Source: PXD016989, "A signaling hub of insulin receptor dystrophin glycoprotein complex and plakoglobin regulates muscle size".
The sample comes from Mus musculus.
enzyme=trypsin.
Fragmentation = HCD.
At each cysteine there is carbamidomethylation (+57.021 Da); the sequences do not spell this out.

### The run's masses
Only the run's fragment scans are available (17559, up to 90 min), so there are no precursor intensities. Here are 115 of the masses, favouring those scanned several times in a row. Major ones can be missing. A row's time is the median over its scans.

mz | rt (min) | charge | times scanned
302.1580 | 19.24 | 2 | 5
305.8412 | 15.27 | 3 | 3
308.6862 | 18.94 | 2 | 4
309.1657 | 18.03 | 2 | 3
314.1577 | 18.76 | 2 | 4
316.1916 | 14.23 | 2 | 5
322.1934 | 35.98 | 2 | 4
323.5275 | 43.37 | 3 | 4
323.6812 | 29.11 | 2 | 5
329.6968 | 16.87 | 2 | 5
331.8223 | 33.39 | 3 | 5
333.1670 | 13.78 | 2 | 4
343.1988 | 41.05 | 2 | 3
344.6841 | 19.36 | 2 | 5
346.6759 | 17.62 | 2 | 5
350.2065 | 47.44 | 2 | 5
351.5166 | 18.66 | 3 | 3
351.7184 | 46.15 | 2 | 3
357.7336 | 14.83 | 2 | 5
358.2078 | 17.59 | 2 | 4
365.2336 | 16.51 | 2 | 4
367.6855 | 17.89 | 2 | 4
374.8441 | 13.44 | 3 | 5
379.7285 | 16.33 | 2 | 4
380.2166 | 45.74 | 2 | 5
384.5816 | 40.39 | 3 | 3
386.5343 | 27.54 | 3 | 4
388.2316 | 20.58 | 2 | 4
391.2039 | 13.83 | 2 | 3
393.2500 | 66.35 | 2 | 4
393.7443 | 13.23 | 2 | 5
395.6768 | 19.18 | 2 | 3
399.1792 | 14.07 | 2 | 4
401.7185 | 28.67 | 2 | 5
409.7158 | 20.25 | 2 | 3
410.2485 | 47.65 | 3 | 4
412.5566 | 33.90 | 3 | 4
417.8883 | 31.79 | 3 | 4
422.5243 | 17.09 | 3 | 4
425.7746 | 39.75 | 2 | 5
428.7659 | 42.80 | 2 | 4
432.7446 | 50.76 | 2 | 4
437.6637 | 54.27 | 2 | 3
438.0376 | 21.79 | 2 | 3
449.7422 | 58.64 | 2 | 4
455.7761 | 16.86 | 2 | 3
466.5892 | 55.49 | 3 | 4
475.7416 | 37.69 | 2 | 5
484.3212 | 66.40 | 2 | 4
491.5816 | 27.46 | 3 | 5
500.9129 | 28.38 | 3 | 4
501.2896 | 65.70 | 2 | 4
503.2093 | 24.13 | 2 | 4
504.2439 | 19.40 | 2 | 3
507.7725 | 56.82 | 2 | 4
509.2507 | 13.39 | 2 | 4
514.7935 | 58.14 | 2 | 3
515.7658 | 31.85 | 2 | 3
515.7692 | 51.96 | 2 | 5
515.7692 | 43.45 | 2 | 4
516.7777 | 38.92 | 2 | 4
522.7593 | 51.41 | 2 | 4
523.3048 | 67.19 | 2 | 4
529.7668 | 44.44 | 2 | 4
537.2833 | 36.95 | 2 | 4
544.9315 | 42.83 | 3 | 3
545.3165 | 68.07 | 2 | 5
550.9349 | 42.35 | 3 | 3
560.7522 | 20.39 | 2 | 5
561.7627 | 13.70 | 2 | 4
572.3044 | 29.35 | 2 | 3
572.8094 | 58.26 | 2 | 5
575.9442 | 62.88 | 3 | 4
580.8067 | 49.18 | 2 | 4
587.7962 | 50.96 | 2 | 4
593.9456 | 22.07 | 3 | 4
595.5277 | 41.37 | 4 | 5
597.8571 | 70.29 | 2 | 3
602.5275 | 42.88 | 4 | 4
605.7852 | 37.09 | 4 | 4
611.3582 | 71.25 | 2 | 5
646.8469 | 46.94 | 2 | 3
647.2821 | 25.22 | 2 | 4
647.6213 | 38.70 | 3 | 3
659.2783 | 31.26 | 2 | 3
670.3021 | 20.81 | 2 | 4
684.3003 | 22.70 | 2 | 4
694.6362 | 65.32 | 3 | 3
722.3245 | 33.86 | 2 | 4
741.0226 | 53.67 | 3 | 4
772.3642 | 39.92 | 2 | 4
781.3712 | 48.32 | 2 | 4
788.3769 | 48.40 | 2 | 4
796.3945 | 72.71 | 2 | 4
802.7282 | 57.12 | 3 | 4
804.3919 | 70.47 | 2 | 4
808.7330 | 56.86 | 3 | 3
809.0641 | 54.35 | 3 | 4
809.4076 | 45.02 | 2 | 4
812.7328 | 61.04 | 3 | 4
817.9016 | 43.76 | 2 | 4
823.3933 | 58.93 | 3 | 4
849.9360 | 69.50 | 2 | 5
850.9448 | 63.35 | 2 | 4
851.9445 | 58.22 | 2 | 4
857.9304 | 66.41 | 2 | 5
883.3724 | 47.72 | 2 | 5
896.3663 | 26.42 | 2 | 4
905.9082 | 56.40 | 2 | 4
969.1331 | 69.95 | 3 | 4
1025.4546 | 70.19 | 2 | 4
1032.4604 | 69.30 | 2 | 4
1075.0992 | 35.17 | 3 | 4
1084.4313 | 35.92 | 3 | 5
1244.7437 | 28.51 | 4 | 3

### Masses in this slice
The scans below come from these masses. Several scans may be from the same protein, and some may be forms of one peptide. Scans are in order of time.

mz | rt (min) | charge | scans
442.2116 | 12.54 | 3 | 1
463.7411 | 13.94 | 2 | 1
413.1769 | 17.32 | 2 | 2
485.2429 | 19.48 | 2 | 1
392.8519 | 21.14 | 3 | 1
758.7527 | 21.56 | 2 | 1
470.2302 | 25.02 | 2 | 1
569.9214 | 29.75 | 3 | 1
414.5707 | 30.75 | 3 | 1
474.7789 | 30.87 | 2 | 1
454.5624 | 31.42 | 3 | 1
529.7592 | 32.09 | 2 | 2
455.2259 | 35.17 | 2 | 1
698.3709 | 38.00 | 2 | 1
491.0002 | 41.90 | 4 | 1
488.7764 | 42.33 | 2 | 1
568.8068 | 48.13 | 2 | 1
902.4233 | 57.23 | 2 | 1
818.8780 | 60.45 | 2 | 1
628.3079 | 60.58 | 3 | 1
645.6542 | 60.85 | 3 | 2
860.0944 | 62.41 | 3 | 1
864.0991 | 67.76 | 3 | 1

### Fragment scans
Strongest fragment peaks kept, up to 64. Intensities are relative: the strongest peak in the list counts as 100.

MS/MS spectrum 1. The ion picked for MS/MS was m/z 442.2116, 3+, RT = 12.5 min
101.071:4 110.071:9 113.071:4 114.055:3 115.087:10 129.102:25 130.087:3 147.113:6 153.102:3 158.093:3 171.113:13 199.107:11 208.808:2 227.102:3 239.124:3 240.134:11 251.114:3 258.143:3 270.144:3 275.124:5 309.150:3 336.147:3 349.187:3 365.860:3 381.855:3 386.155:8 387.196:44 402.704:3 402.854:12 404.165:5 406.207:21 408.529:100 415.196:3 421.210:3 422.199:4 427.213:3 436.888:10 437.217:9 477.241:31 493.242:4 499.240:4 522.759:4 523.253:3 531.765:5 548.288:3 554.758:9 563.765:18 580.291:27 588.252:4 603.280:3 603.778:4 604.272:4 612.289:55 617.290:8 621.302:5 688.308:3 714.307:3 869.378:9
First choice: TPEKTM(ox)QAM(ox)QK
Confidence in the match: near certain, 99%
Protein: Alpha-actinin-2 (Actn2, Q9JI91)
Labelled peaks: 101.07 [imm(Q)], 129.10 [y1-H2O], 130.09 [y1-NH3], 147.11 [y1], 171.11 [a2], 199.11 [b2], 258.14 [y2-NH3], 270.14 [b5-H2O++], 408.53 [y10+++], 422.20 [y3], 493.24 [y4], 499.24 [y8++], 531.77 [y9-CH4SO++], 554.76 [y9-H2O++], 563.77 [y9++], 580.29 [y10-CH4SO++], 603.28 [y10-H2O++], 603.78 [y10-NH3++], 604.27 [y5-NH3], 612.29 [y10++], 621.30 [y5], 869.38 [y7]

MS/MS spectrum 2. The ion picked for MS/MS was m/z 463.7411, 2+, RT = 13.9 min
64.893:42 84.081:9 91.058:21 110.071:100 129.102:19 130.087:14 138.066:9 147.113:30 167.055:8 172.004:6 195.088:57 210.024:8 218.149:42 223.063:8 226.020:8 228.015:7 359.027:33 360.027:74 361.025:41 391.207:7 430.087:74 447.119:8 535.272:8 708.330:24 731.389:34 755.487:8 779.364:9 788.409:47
First choice: HGPVSTEAK at M+1
Confidence in the match: near certain, 99%
Protein: Tenascin XB (Tnxb, A0A5F8MPH8)
Labelled peaks: 84.08 [imm(K-NH3)], 110.07 [imm(H)], 129.10 [y1-H2O], 130.09 [y1-NH3], 147.11 [y1], 195.09 [b2], 218.15 [y2], 391.21 [b4], 535.27 [y5], 708.33 [b7], 731.39 [y7], 779.36 [b8], 788.41 [y8]

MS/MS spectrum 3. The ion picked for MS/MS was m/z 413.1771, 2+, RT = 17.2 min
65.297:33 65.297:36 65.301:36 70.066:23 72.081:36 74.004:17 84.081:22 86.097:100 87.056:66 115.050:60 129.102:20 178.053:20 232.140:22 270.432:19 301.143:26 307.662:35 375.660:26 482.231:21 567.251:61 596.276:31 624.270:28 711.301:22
First choice: GGSGGS(fo)YGR
Confidence in the match: likely, 70%
Other contenders: GGS(fo)GGSYGR - long shot, 10%
The site of the modification is ambiguous.
Protein: Keratin, type I cytoskeletal 9 (KRT9, P35527, Homo sapiens) (or a close relative), a common contaminant, if the peptide is right
Labelled peaks, taking the likeliest candidate: 87.06 [a2], 115.05 [b2], 232.14 [y2], 375.66 [y8-H2O++], 567.25 [y5], 624.27 [y6], 711.30 [y7]

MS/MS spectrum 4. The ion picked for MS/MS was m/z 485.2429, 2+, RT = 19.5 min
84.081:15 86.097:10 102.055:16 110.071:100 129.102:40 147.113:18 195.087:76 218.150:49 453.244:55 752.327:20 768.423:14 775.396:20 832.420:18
First choice: HGPLM(ox)AEAK
Confidence in the match: near certain, 98%
Protein: Tenascin XB (Tnxb, A0A5F8MPH8)
Labelled peaks: 84.08 [imm(K-NH3)], 86.10 [imm(L/I)], 102.06 [imm(E)], 110.07 [imm(H)], 129.10 [y1-H2O], 147.11 [y1], 195.09 [b2], 218.15 [y2], 453.24 [precursor-CH4SO++], 752.33 [b7], 768.42 [y8-CH4SO], 775.40 [y7], 832.42 [y8]

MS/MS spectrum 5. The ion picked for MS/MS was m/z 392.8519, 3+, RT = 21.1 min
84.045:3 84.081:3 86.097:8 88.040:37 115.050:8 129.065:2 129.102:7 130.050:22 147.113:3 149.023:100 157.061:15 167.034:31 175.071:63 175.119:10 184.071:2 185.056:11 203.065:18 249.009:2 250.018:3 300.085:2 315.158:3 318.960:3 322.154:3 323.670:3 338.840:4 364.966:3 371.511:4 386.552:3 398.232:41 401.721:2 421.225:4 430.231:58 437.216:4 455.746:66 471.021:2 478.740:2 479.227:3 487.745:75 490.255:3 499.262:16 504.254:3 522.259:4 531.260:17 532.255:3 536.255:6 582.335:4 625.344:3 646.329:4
First choice: DSDGRPQVM(ox)R
Confidence in the match: near certain, 99%
Protein: Tenascin XB (Tnxb, A0A5F8MPH8)
Labelled peaks: 84.05 [imm(Q-NH3)], 88.04 [a1], 175.07 [a2], 175.12 [y1], 185.06 [b2-H2O], 203.07 [b2], 300.09 [b3-H2O], 315.16 [y5-NH3++], 322.15 [y2], 323.67 [y5++], 398.23 [y7-CH4SO++], 401.72 [y6++], 421.23 [y3], 430.23 [y7++], 455.75 [y8-CH4SO++], 478.74 [y8-H2O++], 479.23 [y8-NH3++], 487.75 [y8++], 499.26 [y9-CH4SO++], 522.26 [y9-H2O++], 531.26 [y9++], 532.26 [y4-NH3], 582.34 [y5-CH4SO], 646.33 [y5]

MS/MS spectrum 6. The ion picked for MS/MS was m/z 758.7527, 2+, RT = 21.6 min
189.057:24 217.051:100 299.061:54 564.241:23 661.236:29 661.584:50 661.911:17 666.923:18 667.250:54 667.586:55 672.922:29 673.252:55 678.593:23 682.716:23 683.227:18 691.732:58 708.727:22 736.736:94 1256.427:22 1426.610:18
First choice: no confident match

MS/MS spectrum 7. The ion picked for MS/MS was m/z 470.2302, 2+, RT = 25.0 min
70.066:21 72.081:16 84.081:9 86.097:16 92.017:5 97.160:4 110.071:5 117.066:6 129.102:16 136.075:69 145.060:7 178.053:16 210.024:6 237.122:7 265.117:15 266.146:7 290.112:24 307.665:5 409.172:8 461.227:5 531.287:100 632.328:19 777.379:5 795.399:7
First choice: GSYTPTGTR
Confidence in the match: very likely, 90%
Protein: Delta-sarcoglycan (Sgcd, P82347)
Labelled peaks: 70.07 [imm(P)], 117.07 [a2], 136.08 [imm(Y)], 145.06 [b2], 237.12 [YT-CO internal], 265.12 [YT internal], 266.15 [y5++], 290.11 [b3-H2O], 307.67 [y6-H2O++], 409.17 [b4], 461.23 [precursor-H2O++], 531.29 [y5], 632.33 [y6], 777.38 [y7-H2O], 795.40 [y7]

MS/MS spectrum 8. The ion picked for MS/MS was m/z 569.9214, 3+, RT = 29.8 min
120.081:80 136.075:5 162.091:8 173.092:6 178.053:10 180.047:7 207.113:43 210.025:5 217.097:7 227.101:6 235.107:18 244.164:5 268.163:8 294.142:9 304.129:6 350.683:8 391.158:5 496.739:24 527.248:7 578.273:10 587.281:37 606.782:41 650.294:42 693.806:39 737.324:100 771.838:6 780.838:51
First choice: FSSSSGYGGGSSRVCGR
Confidence in the match: very likely, 90%
Protein: Keratin, type I cytoskeletal 9 (KRT9, P35527, Homo sapiens) (or a close relative), a common contaminant
Labelled peaks: 120.08 [imm(F)], 136.08 [imm(Y)], 207.11 [a2], 217.10 [b2-H2O], 235.11 [b2], 294.14 [a3], 304.13 [b3-H2O], 391.16 [b4-H2O], 496.74 [y10++], 578.27 [y11++], 606.78 [y12++], 650.29 [y13++], 693.81 [y14++], 737.32 [y15++], 771.84 [y16-H2O++], 780.84 [y16++]

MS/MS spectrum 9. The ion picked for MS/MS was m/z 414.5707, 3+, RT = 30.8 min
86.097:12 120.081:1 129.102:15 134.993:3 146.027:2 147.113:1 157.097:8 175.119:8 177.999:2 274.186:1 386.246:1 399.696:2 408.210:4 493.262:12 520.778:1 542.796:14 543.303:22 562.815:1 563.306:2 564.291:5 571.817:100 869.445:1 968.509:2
First choice: VGGQEREVIVR
Confidence in the match: near certain, 99%
Protein: Tenascin XB (Tnxb, A0A5F8MPH8)
Labelled peaks: 86.10 [imm(L/I)], 129.10 [a2], 157.10 [b2], 175.12 [y1], 274.19 [y2], 386.25 [y6++], 543.30 [y9++], 562.82 [y10-H2O++], 563.31 [y10-NH3++], 571.82 [y10++], 968.51 [b9]

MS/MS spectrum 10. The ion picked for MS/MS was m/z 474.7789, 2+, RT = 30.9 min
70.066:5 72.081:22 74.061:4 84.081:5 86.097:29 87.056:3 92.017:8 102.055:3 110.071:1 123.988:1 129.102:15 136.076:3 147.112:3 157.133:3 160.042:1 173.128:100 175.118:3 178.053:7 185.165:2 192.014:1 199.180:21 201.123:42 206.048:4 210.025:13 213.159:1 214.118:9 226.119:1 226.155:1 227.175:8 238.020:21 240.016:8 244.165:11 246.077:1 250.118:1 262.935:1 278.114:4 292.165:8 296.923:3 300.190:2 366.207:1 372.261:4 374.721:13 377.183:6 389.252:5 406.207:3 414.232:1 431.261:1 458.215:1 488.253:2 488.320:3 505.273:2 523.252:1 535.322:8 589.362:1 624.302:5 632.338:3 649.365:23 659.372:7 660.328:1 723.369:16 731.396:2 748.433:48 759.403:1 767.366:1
First choice: SIVNYKPK
Confidence in the match: near certain, 99%
Protein: Alpha-actinin-1 (Actn1, Q7TPR4)
Labelled peaks: 70.07 [imm(P)], 72.08 [imm(V)], 84.08 [imm(K-NH3)], 86.10 [imm(L/I)], 87.06 [imm(N)], 129.10 [y1-H2O], 136.08 [imm(Y)], 147.11 [y1], 173.13 [a2], 185.17 [IV-CO internal], 201.12 [b2], 213.16 [IV internal], 214.12 [VN internal], 226.16 [y2-H2O], 244.17 [y2], 250.12 [NY-CO internal], 278.11 [NY internal], 292.17 [YK internal], 300.19 [b3], 366.21 [y6-NH3++], 372.26 [y3], 374.72 [y6++], 377.18 [VNY internal], 406.21 [NYK internal], 414.23 [b4], 431.26 [y7++], 505.27 [VNYK internal], 535.32 [y4], 632.34 [y5-NH3], 649.37 [y5], 748.43 [y6]

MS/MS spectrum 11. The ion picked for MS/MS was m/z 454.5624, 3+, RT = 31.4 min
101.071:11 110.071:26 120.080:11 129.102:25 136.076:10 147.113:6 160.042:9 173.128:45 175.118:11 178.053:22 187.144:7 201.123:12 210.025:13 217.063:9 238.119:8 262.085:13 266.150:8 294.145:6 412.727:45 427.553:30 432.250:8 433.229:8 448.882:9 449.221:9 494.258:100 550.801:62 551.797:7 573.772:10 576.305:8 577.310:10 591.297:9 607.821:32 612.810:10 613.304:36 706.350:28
First choice: M(ox)NLYGLHEGRR
Confidence in the match: near certain, 99%
Protein: Tenascin XB (Tnxb, A0A5F8MPH8)
Labelled peaks: 110.07 [imm(H)], 136.08 [imm(Y)], 175.12 [y1], 262.09 [b2], 412.73 [y7++], 433.23 [precursor-CH4SO+++], 448.88 [precursor-NH3+++], 449.22 [precursor-NH3+++ M+1], 494.26 [y8++], 550.80 [y9++], 607.82 [y10++]

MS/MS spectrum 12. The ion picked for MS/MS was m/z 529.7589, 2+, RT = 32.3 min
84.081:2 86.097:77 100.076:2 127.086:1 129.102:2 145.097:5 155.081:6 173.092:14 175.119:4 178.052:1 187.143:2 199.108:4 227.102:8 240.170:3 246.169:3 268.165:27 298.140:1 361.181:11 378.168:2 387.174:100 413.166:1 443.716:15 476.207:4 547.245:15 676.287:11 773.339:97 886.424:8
First choice: ATLPEADGER
Confidence in the match: near certain, 99%
Protein: Alpha-actinin-2 (Actn2, Q9JI91)
Labelled peaks: 86.10 [imm(L/I)], 145.10 [a2], 155.08 [b2-H2O], 173.09 [b2], 175.12 [y1], 199.11 [PE-CO internal], 227.10 [PE internal], 268.17 [b3-H2O], 298.14 [PEA internal], 361.18 [y3], 378.17 [y7-H2O++], 387.17 [y7++], 413.17 [PEAD internal], 443.72 [y8++], 476.21 [y4], 547.25 [y5], 676.29 [y6], 773.34 [y7], 886.42 [y8]

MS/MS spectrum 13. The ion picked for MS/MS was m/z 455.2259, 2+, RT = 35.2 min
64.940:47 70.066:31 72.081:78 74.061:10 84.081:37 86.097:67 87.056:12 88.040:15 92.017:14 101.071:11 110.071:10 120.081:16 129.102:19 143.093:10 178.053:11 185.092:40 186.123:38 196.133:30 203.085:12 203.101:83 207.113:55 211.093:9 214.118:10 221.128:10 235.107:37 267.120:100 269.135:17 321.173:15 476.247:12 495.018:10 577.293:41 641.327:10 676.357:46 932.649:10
First choice: unknown

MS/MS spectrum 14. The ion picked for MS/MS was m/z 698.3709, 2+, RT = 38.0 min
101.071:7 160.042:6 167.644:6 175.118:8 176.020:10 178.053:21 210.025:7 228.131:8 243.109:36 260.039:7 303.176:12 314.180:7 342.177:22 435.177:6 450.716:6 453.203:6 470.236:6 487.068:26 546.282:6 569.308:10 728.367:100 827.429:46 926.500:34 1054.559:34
First choice: GGQVQVVPAAADQR
Confidence in the match: near certain, 99%
Protein: Tenascin XB (Tnxb, A0A5F8MPH8)
Labelled peaks: 101.07 [imm(Q)], 175.12 [y1], 228.13 [QV internal], 243.11 [b3], 303.18 [y2], 314.18 [a4], 342.18 [b4], 453.20 [b5-NH3], 470.24 [b5], 569.31 [b6], 728.37 [y7], 827.43 [y8], 926.50 [y9], 1054.56 [y10]

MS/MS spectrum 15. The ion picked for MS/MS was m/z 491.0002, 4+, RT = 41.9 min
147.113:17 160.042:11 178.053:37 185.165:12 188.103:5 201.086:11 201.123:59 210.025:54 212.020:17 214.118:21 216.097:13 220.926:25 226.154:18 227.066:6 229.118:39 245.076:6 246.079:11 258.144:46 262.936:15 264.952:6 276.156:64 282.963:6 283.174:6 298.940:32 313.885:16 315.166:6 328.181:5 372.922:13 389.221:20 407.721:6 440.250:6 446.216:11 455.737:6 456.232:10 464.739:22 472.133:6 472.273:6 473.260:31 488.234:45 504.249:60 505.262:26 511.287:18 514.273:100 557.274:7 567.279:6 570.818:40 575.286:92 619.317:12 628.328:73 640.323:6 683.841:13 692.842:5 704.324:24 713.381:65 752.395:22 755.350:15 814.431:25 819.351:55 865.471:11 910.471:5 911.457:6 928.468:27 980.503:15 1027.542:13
First choice: KM(ox)LDAEDIVNTARPDEK
Confidence in the match: very likely, 90%
Protein: Alpha-actinin-4 (Actn4, P57780)
Labelled peaks: 147.11 [y1], 258.14 [y2-H2O], 276.16 [y2], 315.17 [VNT internal], 389.22 [b3], 440.25 [b4-CH4SO], 488.23 [y4], 504.25 [b4], 511.29 [b5-CH4SO], 557.27 [b5-H2O], 575.29 [b5], 704.32 [b6], 819.35 [b7]

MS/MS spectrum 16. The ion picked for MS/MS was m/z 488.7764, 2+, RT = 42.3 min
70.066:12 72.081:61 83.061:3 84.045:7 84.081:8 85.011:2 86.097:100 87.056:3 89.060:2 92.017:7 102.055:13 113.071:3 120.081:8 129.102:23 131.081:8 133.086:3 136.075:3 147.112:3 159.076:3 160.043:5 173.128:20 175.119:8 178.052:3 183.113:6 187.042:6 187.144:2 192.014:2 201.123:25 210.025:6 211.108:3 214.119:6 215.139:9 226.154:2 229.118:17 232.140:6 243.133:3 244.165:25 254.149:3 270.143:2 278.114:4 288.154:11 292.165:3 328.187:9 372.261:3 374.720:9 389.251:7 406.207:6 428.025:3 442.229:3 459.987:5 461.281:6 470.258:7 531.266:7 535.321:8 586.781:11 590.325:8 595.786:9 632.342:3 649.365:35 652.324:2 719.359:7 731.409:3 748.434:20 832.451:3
Compared with scan 10, the neutral mass is about 28.00 Da heavier. Recurring here: scan 10's y1, y2, y3, y4, y5, y6 and y6++. Shifted by that mass: that scan's b2 to 229.12, b3 to 328.19, b4 to 442.23.
First choice: S(fo)IVNYKPK
Confidence in the match: toss-up, 55%
Other contenders: (fo)-SIVNYKPK - long shot, 30%
The site of the modification is ambiguous.
Protein: Alpha-actinin-1 (Actn1, Q7TPR4)
Labelled peaks, taking the likeliest candidate: 70.07 [imm(P)], 72.08 [imm(V)], 84.08 [imm(K-NH3)], 86.10 [imm(L/I)], 87.06 [imm(N)], 129.10 [y1-H2O], 136.08 [imm(Y)], 147.11 [y1], 201.12 [a2], 211.11 [b2-H2O], 214.12 [VN internal], 226.15 [y2-H2O], 229.12 [b2], 244.17 [y2], 278.11 [NY internal], 292.17 [YK internal], 328.19 [b3], 372.26 [y3], 374.72 [y6++], 406.21 [NYK internal], 442.23 [b4], 535.32 [y4], 632.34 [y5-NH3], 649.37 [y5], 731.41 [y6-NH3], 748.43 [y6]

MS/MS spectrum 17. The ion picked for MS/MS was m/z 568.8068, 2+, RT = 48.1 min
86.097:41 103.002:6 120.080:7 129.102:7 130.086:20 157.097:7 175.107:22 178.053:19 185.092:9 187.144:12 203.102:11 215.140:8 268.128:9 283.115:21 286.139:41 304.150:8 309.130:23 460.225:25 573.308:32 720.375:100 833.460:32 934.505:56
First choice: TTTIFLNGNR
Confidence in the match: near certain, 99%
Protein: Tenascin XB (Tnxb, A0A5F8MPH8)
Labelled peaks: 86.10 [imm(L/I)], 120.08 [imm(F)], 175.11 [a2], 185.09 [b2-H2O], 187.14 [TI-CO internal], 203.10 [b2], 215.14 [TI internal], 286.14 [b3-H2O], 304.15 [b3], 460.23 [y4], 573.31 [y5], 720.38 [y6], 833.46 [y7], 934.51 [y8]

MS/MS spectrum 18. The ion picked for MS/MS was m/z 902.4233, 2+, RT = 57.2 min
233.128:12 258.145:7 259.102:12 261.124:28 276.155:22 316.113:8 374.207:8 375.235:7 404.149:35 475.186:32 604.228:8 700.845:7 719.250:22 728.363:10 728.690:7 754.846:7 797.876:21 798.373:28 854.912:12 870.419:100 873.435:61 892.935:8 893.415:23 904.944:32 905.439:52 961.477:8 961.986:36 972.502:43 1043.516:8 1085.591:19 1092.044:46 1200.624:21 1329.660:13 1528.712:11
First choice: (fo)-M(ox)LDAEDIVGTARPDEK
Confidence in the match: long shot, 25%
Protein: Alpha-actinin-1 (Actn1, Q7TPR4), if the peptide is right
Labelled peaks: 258.15 [y2-H2O], 261.12 [a2], 276.16 [y2], 316.11 [DAE internal], 404.15 [b3], 475.19 [b4], 604.23 [b5], 700.85 [y13++], 719.25 [b6], 870.42 [precursor-CH4SO++], 873.44 [y8], 893.42 [precursor-H2O++], 972.50 [y9], 1085.59 [y10], 1200.62 [y11], 1329.66 [y12], 1528.71 [b14]

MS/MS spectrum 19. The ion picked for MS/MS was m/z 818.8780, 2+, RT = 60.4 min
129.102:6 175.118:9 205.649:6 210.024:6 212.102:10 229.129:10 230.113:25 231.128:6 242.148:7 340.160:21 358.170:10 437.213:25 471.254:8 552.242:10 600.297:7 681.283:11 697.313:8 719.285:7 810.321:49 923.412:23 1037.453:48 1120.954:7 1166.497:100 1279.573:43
First choice: AGTQIENIEEDFRD
Confidence in the match: near certain, 99%
Protein: Alpha-actinin-1 (Actn1, Q7TPR4)
Labelled peaks: 212.10 [b3-H2O], 230.11 [b3], 242.15 [QI internal], 340.16 [b4-H2O], 358.17 [b4], 437.21 [y3], 471.25 [b5], 552.24 [y4], 600.30 [b6], 681.28 [y5], 697.31 [b7-NH3], 810.32 [y6], 923.41 [y7], 1037.45 [y8], 1166.50 [y9], 1279.57 [y10]

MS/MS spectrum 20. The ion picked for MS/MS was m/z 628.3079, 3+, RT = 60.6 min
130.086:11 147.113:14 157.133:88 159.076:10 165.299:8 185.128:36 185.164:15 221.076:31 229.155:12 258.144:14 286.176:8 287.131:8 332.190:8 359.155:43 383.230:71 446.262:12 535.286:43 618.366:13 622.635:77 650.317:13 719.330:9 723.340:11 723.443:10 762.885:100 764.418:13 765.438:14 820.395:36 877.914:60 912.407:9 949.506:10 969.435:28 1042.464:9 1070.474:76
First choice: no peptide assigned

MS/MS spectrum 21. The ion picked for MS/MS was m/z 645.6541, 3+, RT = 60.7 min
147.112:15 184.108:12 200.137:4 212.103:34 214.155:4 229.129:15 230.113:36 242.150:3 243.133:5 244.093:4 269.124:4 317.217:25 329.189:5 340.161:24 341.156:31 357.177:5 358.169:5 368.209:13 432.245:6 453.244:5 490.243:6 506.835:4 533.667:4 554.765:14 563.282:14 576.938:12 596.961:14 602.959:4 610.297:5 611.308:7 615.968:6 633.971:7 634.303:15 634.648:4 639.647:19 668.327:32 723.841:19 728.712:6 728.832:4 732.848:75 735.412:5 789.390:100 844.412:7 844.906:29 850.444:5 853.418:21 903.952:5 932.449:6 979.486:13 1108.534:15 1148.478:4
Against scan 19, this peptide measures about 298.20 Da heavier. Recurring here: that scan's b3 and b4. Moved by the same mass: that scan's y3 to 735.41 (y6 here), y4 to 850.44 (y7 here), y5 to 979.49 (y8 here), y6 to 1108.53 (y9 here).
First choice: AGTQIENIEEDFRDGLK
Confidence in the match: near certain, 99%
Protein: Alpha-actinin-1 (Actn1, Q7TPR4)
Labelled peaks: 147.11 [y1], 212.10 [b3-H2O], 214.16 [QI-CO internal], 230.11 [b3], 242.15 [QI internal], 243.13 [IE internal], 244.09 [EN internal], 317.22 [y3], 340.16 [b4-H2O], 357.18 [IEN internal], 358.17 [b4], 368.21 [y6++], 432.25 [y4], 453.24 [b5-H2O], 490.24 [y8++], 554.77 [y9++], 611.31 [y10++], 639.65 [precursor-H2O+++], 668.33 [y11++], 723.84 [y12-H2O++], 732.85 [y12++], 735.41 [y6], 789.39 [y13++], 844.41 [y14-H2O++], 844.91 [y14-NH3++], 850.44 [y7], 853.42 [y14++], 903.95 [y15++], 932.45 [y16++], 979.49 [y8], 1108.53 [y9]

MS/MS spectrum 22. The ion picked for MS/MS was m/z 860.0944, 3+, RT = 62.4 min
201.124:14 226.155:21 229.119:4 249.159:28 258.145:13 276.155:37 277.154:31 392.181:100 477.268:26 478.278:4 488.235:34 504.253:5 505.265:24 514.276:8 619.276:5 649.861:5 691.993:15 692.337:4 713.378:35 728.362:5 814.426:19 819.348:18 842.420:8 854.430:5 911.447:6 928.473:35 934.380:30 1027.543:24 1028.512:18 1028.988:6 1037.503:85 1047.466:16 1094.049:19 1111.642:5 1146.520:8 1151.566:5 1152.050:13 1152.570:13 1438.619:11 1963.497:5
First choice: YLDIPKM(diox)LDAEDIVNTARPDEK
Confidence in the match: long shot, 35%
Protein: Alpha-actinin-4 (Actn4, P57780), if the peptide is right
Labelled peaks: 201.12 [LD-CO internal], 226.16 [PK internal], 229.12 [LD internal], 249.16 [a2], 258.15 [y2-H2O], 276.16 [y2], 277.15 [b2], 392.18 [b3], 477.27 [a4], 488.24 [y4], 505.27 [b4], 1028.51 [y18-H2O++], 1028.99 [y18-NH3++], 1037.50 [y18++], 1094.05 [y19++], 1151.57 [y20++]

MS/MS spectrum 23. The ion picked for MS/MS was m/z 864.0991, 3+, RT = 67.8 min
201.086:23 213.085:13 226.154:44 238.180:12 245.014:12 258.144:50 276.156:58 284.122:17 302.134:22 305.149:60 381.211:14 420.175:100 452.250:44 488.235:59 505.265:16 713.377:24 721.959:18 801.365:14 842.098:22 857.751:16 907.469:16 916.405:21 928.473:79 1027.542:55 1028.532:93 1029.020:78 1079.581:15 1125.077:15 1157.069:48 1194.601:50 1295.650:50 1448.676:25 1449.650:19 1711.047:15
First choice: (fo)-YLDIPKM(ox)LDAEDIVNTARPDEK
Confidence in the match: long shot, 35%
Protein: Alpha-actinin-4 (Actn4, P57780), if the peptide is right
Labelled peaks: 258.14 [y2-H2O], 276.16 [y2], 305.15 [b2], 420.18 [b3], 488.24 [y4], 1448.68 [b12]

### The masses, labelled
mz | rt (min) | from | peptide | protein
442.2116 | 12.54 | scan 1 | TPEKTM(ox)QAM(ox)QK | Actn2
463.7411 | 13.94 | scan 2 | HGPVSTEAK at M+1 | Tnxb
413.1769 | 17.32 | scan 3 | GGSGGS(fo)YGR (uncertain) | KRT9 of Homo sapiens (or a close relative), a contaminant, if the peptide is right
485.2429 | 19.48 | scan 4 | HGPLM(ox)AEAK | Tnxb
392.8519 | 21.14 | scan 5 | DSDGRPQVM(ox)R | Tnxb
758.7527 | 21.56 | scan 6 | not assigned | -
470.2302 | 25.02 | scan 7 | GSYTPTGTR | Sgcd
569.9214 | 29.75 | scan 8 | FSSSSGYGGGSSRVCGR | KRT9 of Homo sapiens (or a close relative), a contaminant
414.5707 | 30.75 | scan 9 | VGGQEREVIVR | Tnxb
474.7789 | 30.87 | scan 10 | SIVNYKPK | Actn1
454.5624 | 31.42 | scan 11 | M(ox)NLYGLHEGRR | Tnxb
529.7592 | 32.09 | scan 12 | ATLPEADGER | Actn2
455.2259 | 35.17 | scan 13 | not assigned | -
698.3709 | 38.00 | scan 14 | GGQVQVVPAAADQR | Tnxb
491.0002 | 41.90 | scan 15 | KM(ox)LDAEDIVNTARPDEK | Actn4
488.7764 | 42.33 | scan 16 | S(fo)IVNYKPK (site uncertain) | Actn1
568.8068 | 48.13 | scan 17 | TTTIFLNGNR | Tnxb
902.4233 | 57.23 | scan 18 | (fo)-M(ox)LDAEDIVGTARPDEK (only a guess) | Actn1, if the peptide is right
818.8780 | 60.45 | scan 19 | AGTQIENIEEDFRD | Actn1
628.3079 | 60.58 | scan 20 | not assigned | -
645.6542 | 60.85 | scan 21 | AGTQIENIEEDFRDGLK | Actn1
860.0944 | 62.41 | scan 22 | YLDIPKM(diox)LDAEDIVNTARPDEK (only a guess) | Actn4, if the peptide is right
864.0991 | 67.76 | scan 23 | (fo)-YLDIPKM(ox)LDAEDIVNTARPDEK (only a guess) | Actn4, if the peptide is right

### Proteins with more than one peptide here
- Scans 1 and 12: 2 peptides of Alpha-actinin-2 (Actn2, Q9JI91). These scans cover residues 308-318 and 563-572 of its 894 residues.
- Scans 2, 4, 5, 9, 11, 14 and 17: 7 peptides of Tenascin XB (Tnxb, A0A5F8MPH8). These scans cover residues 1367-1375, 1749-1759, 2453-2462, 2483-2493, 3455-3463, 3509-3522 and 4155-4164 of its 4356 residues.
- Scans 10, 16, 19 and 21: 3 peptides of Alpha-actinin-1 (Actn1, Q7TPR4). These scans cover residues 48-64 and 677-684 of its 892 residues. Scan 18 may belong here too.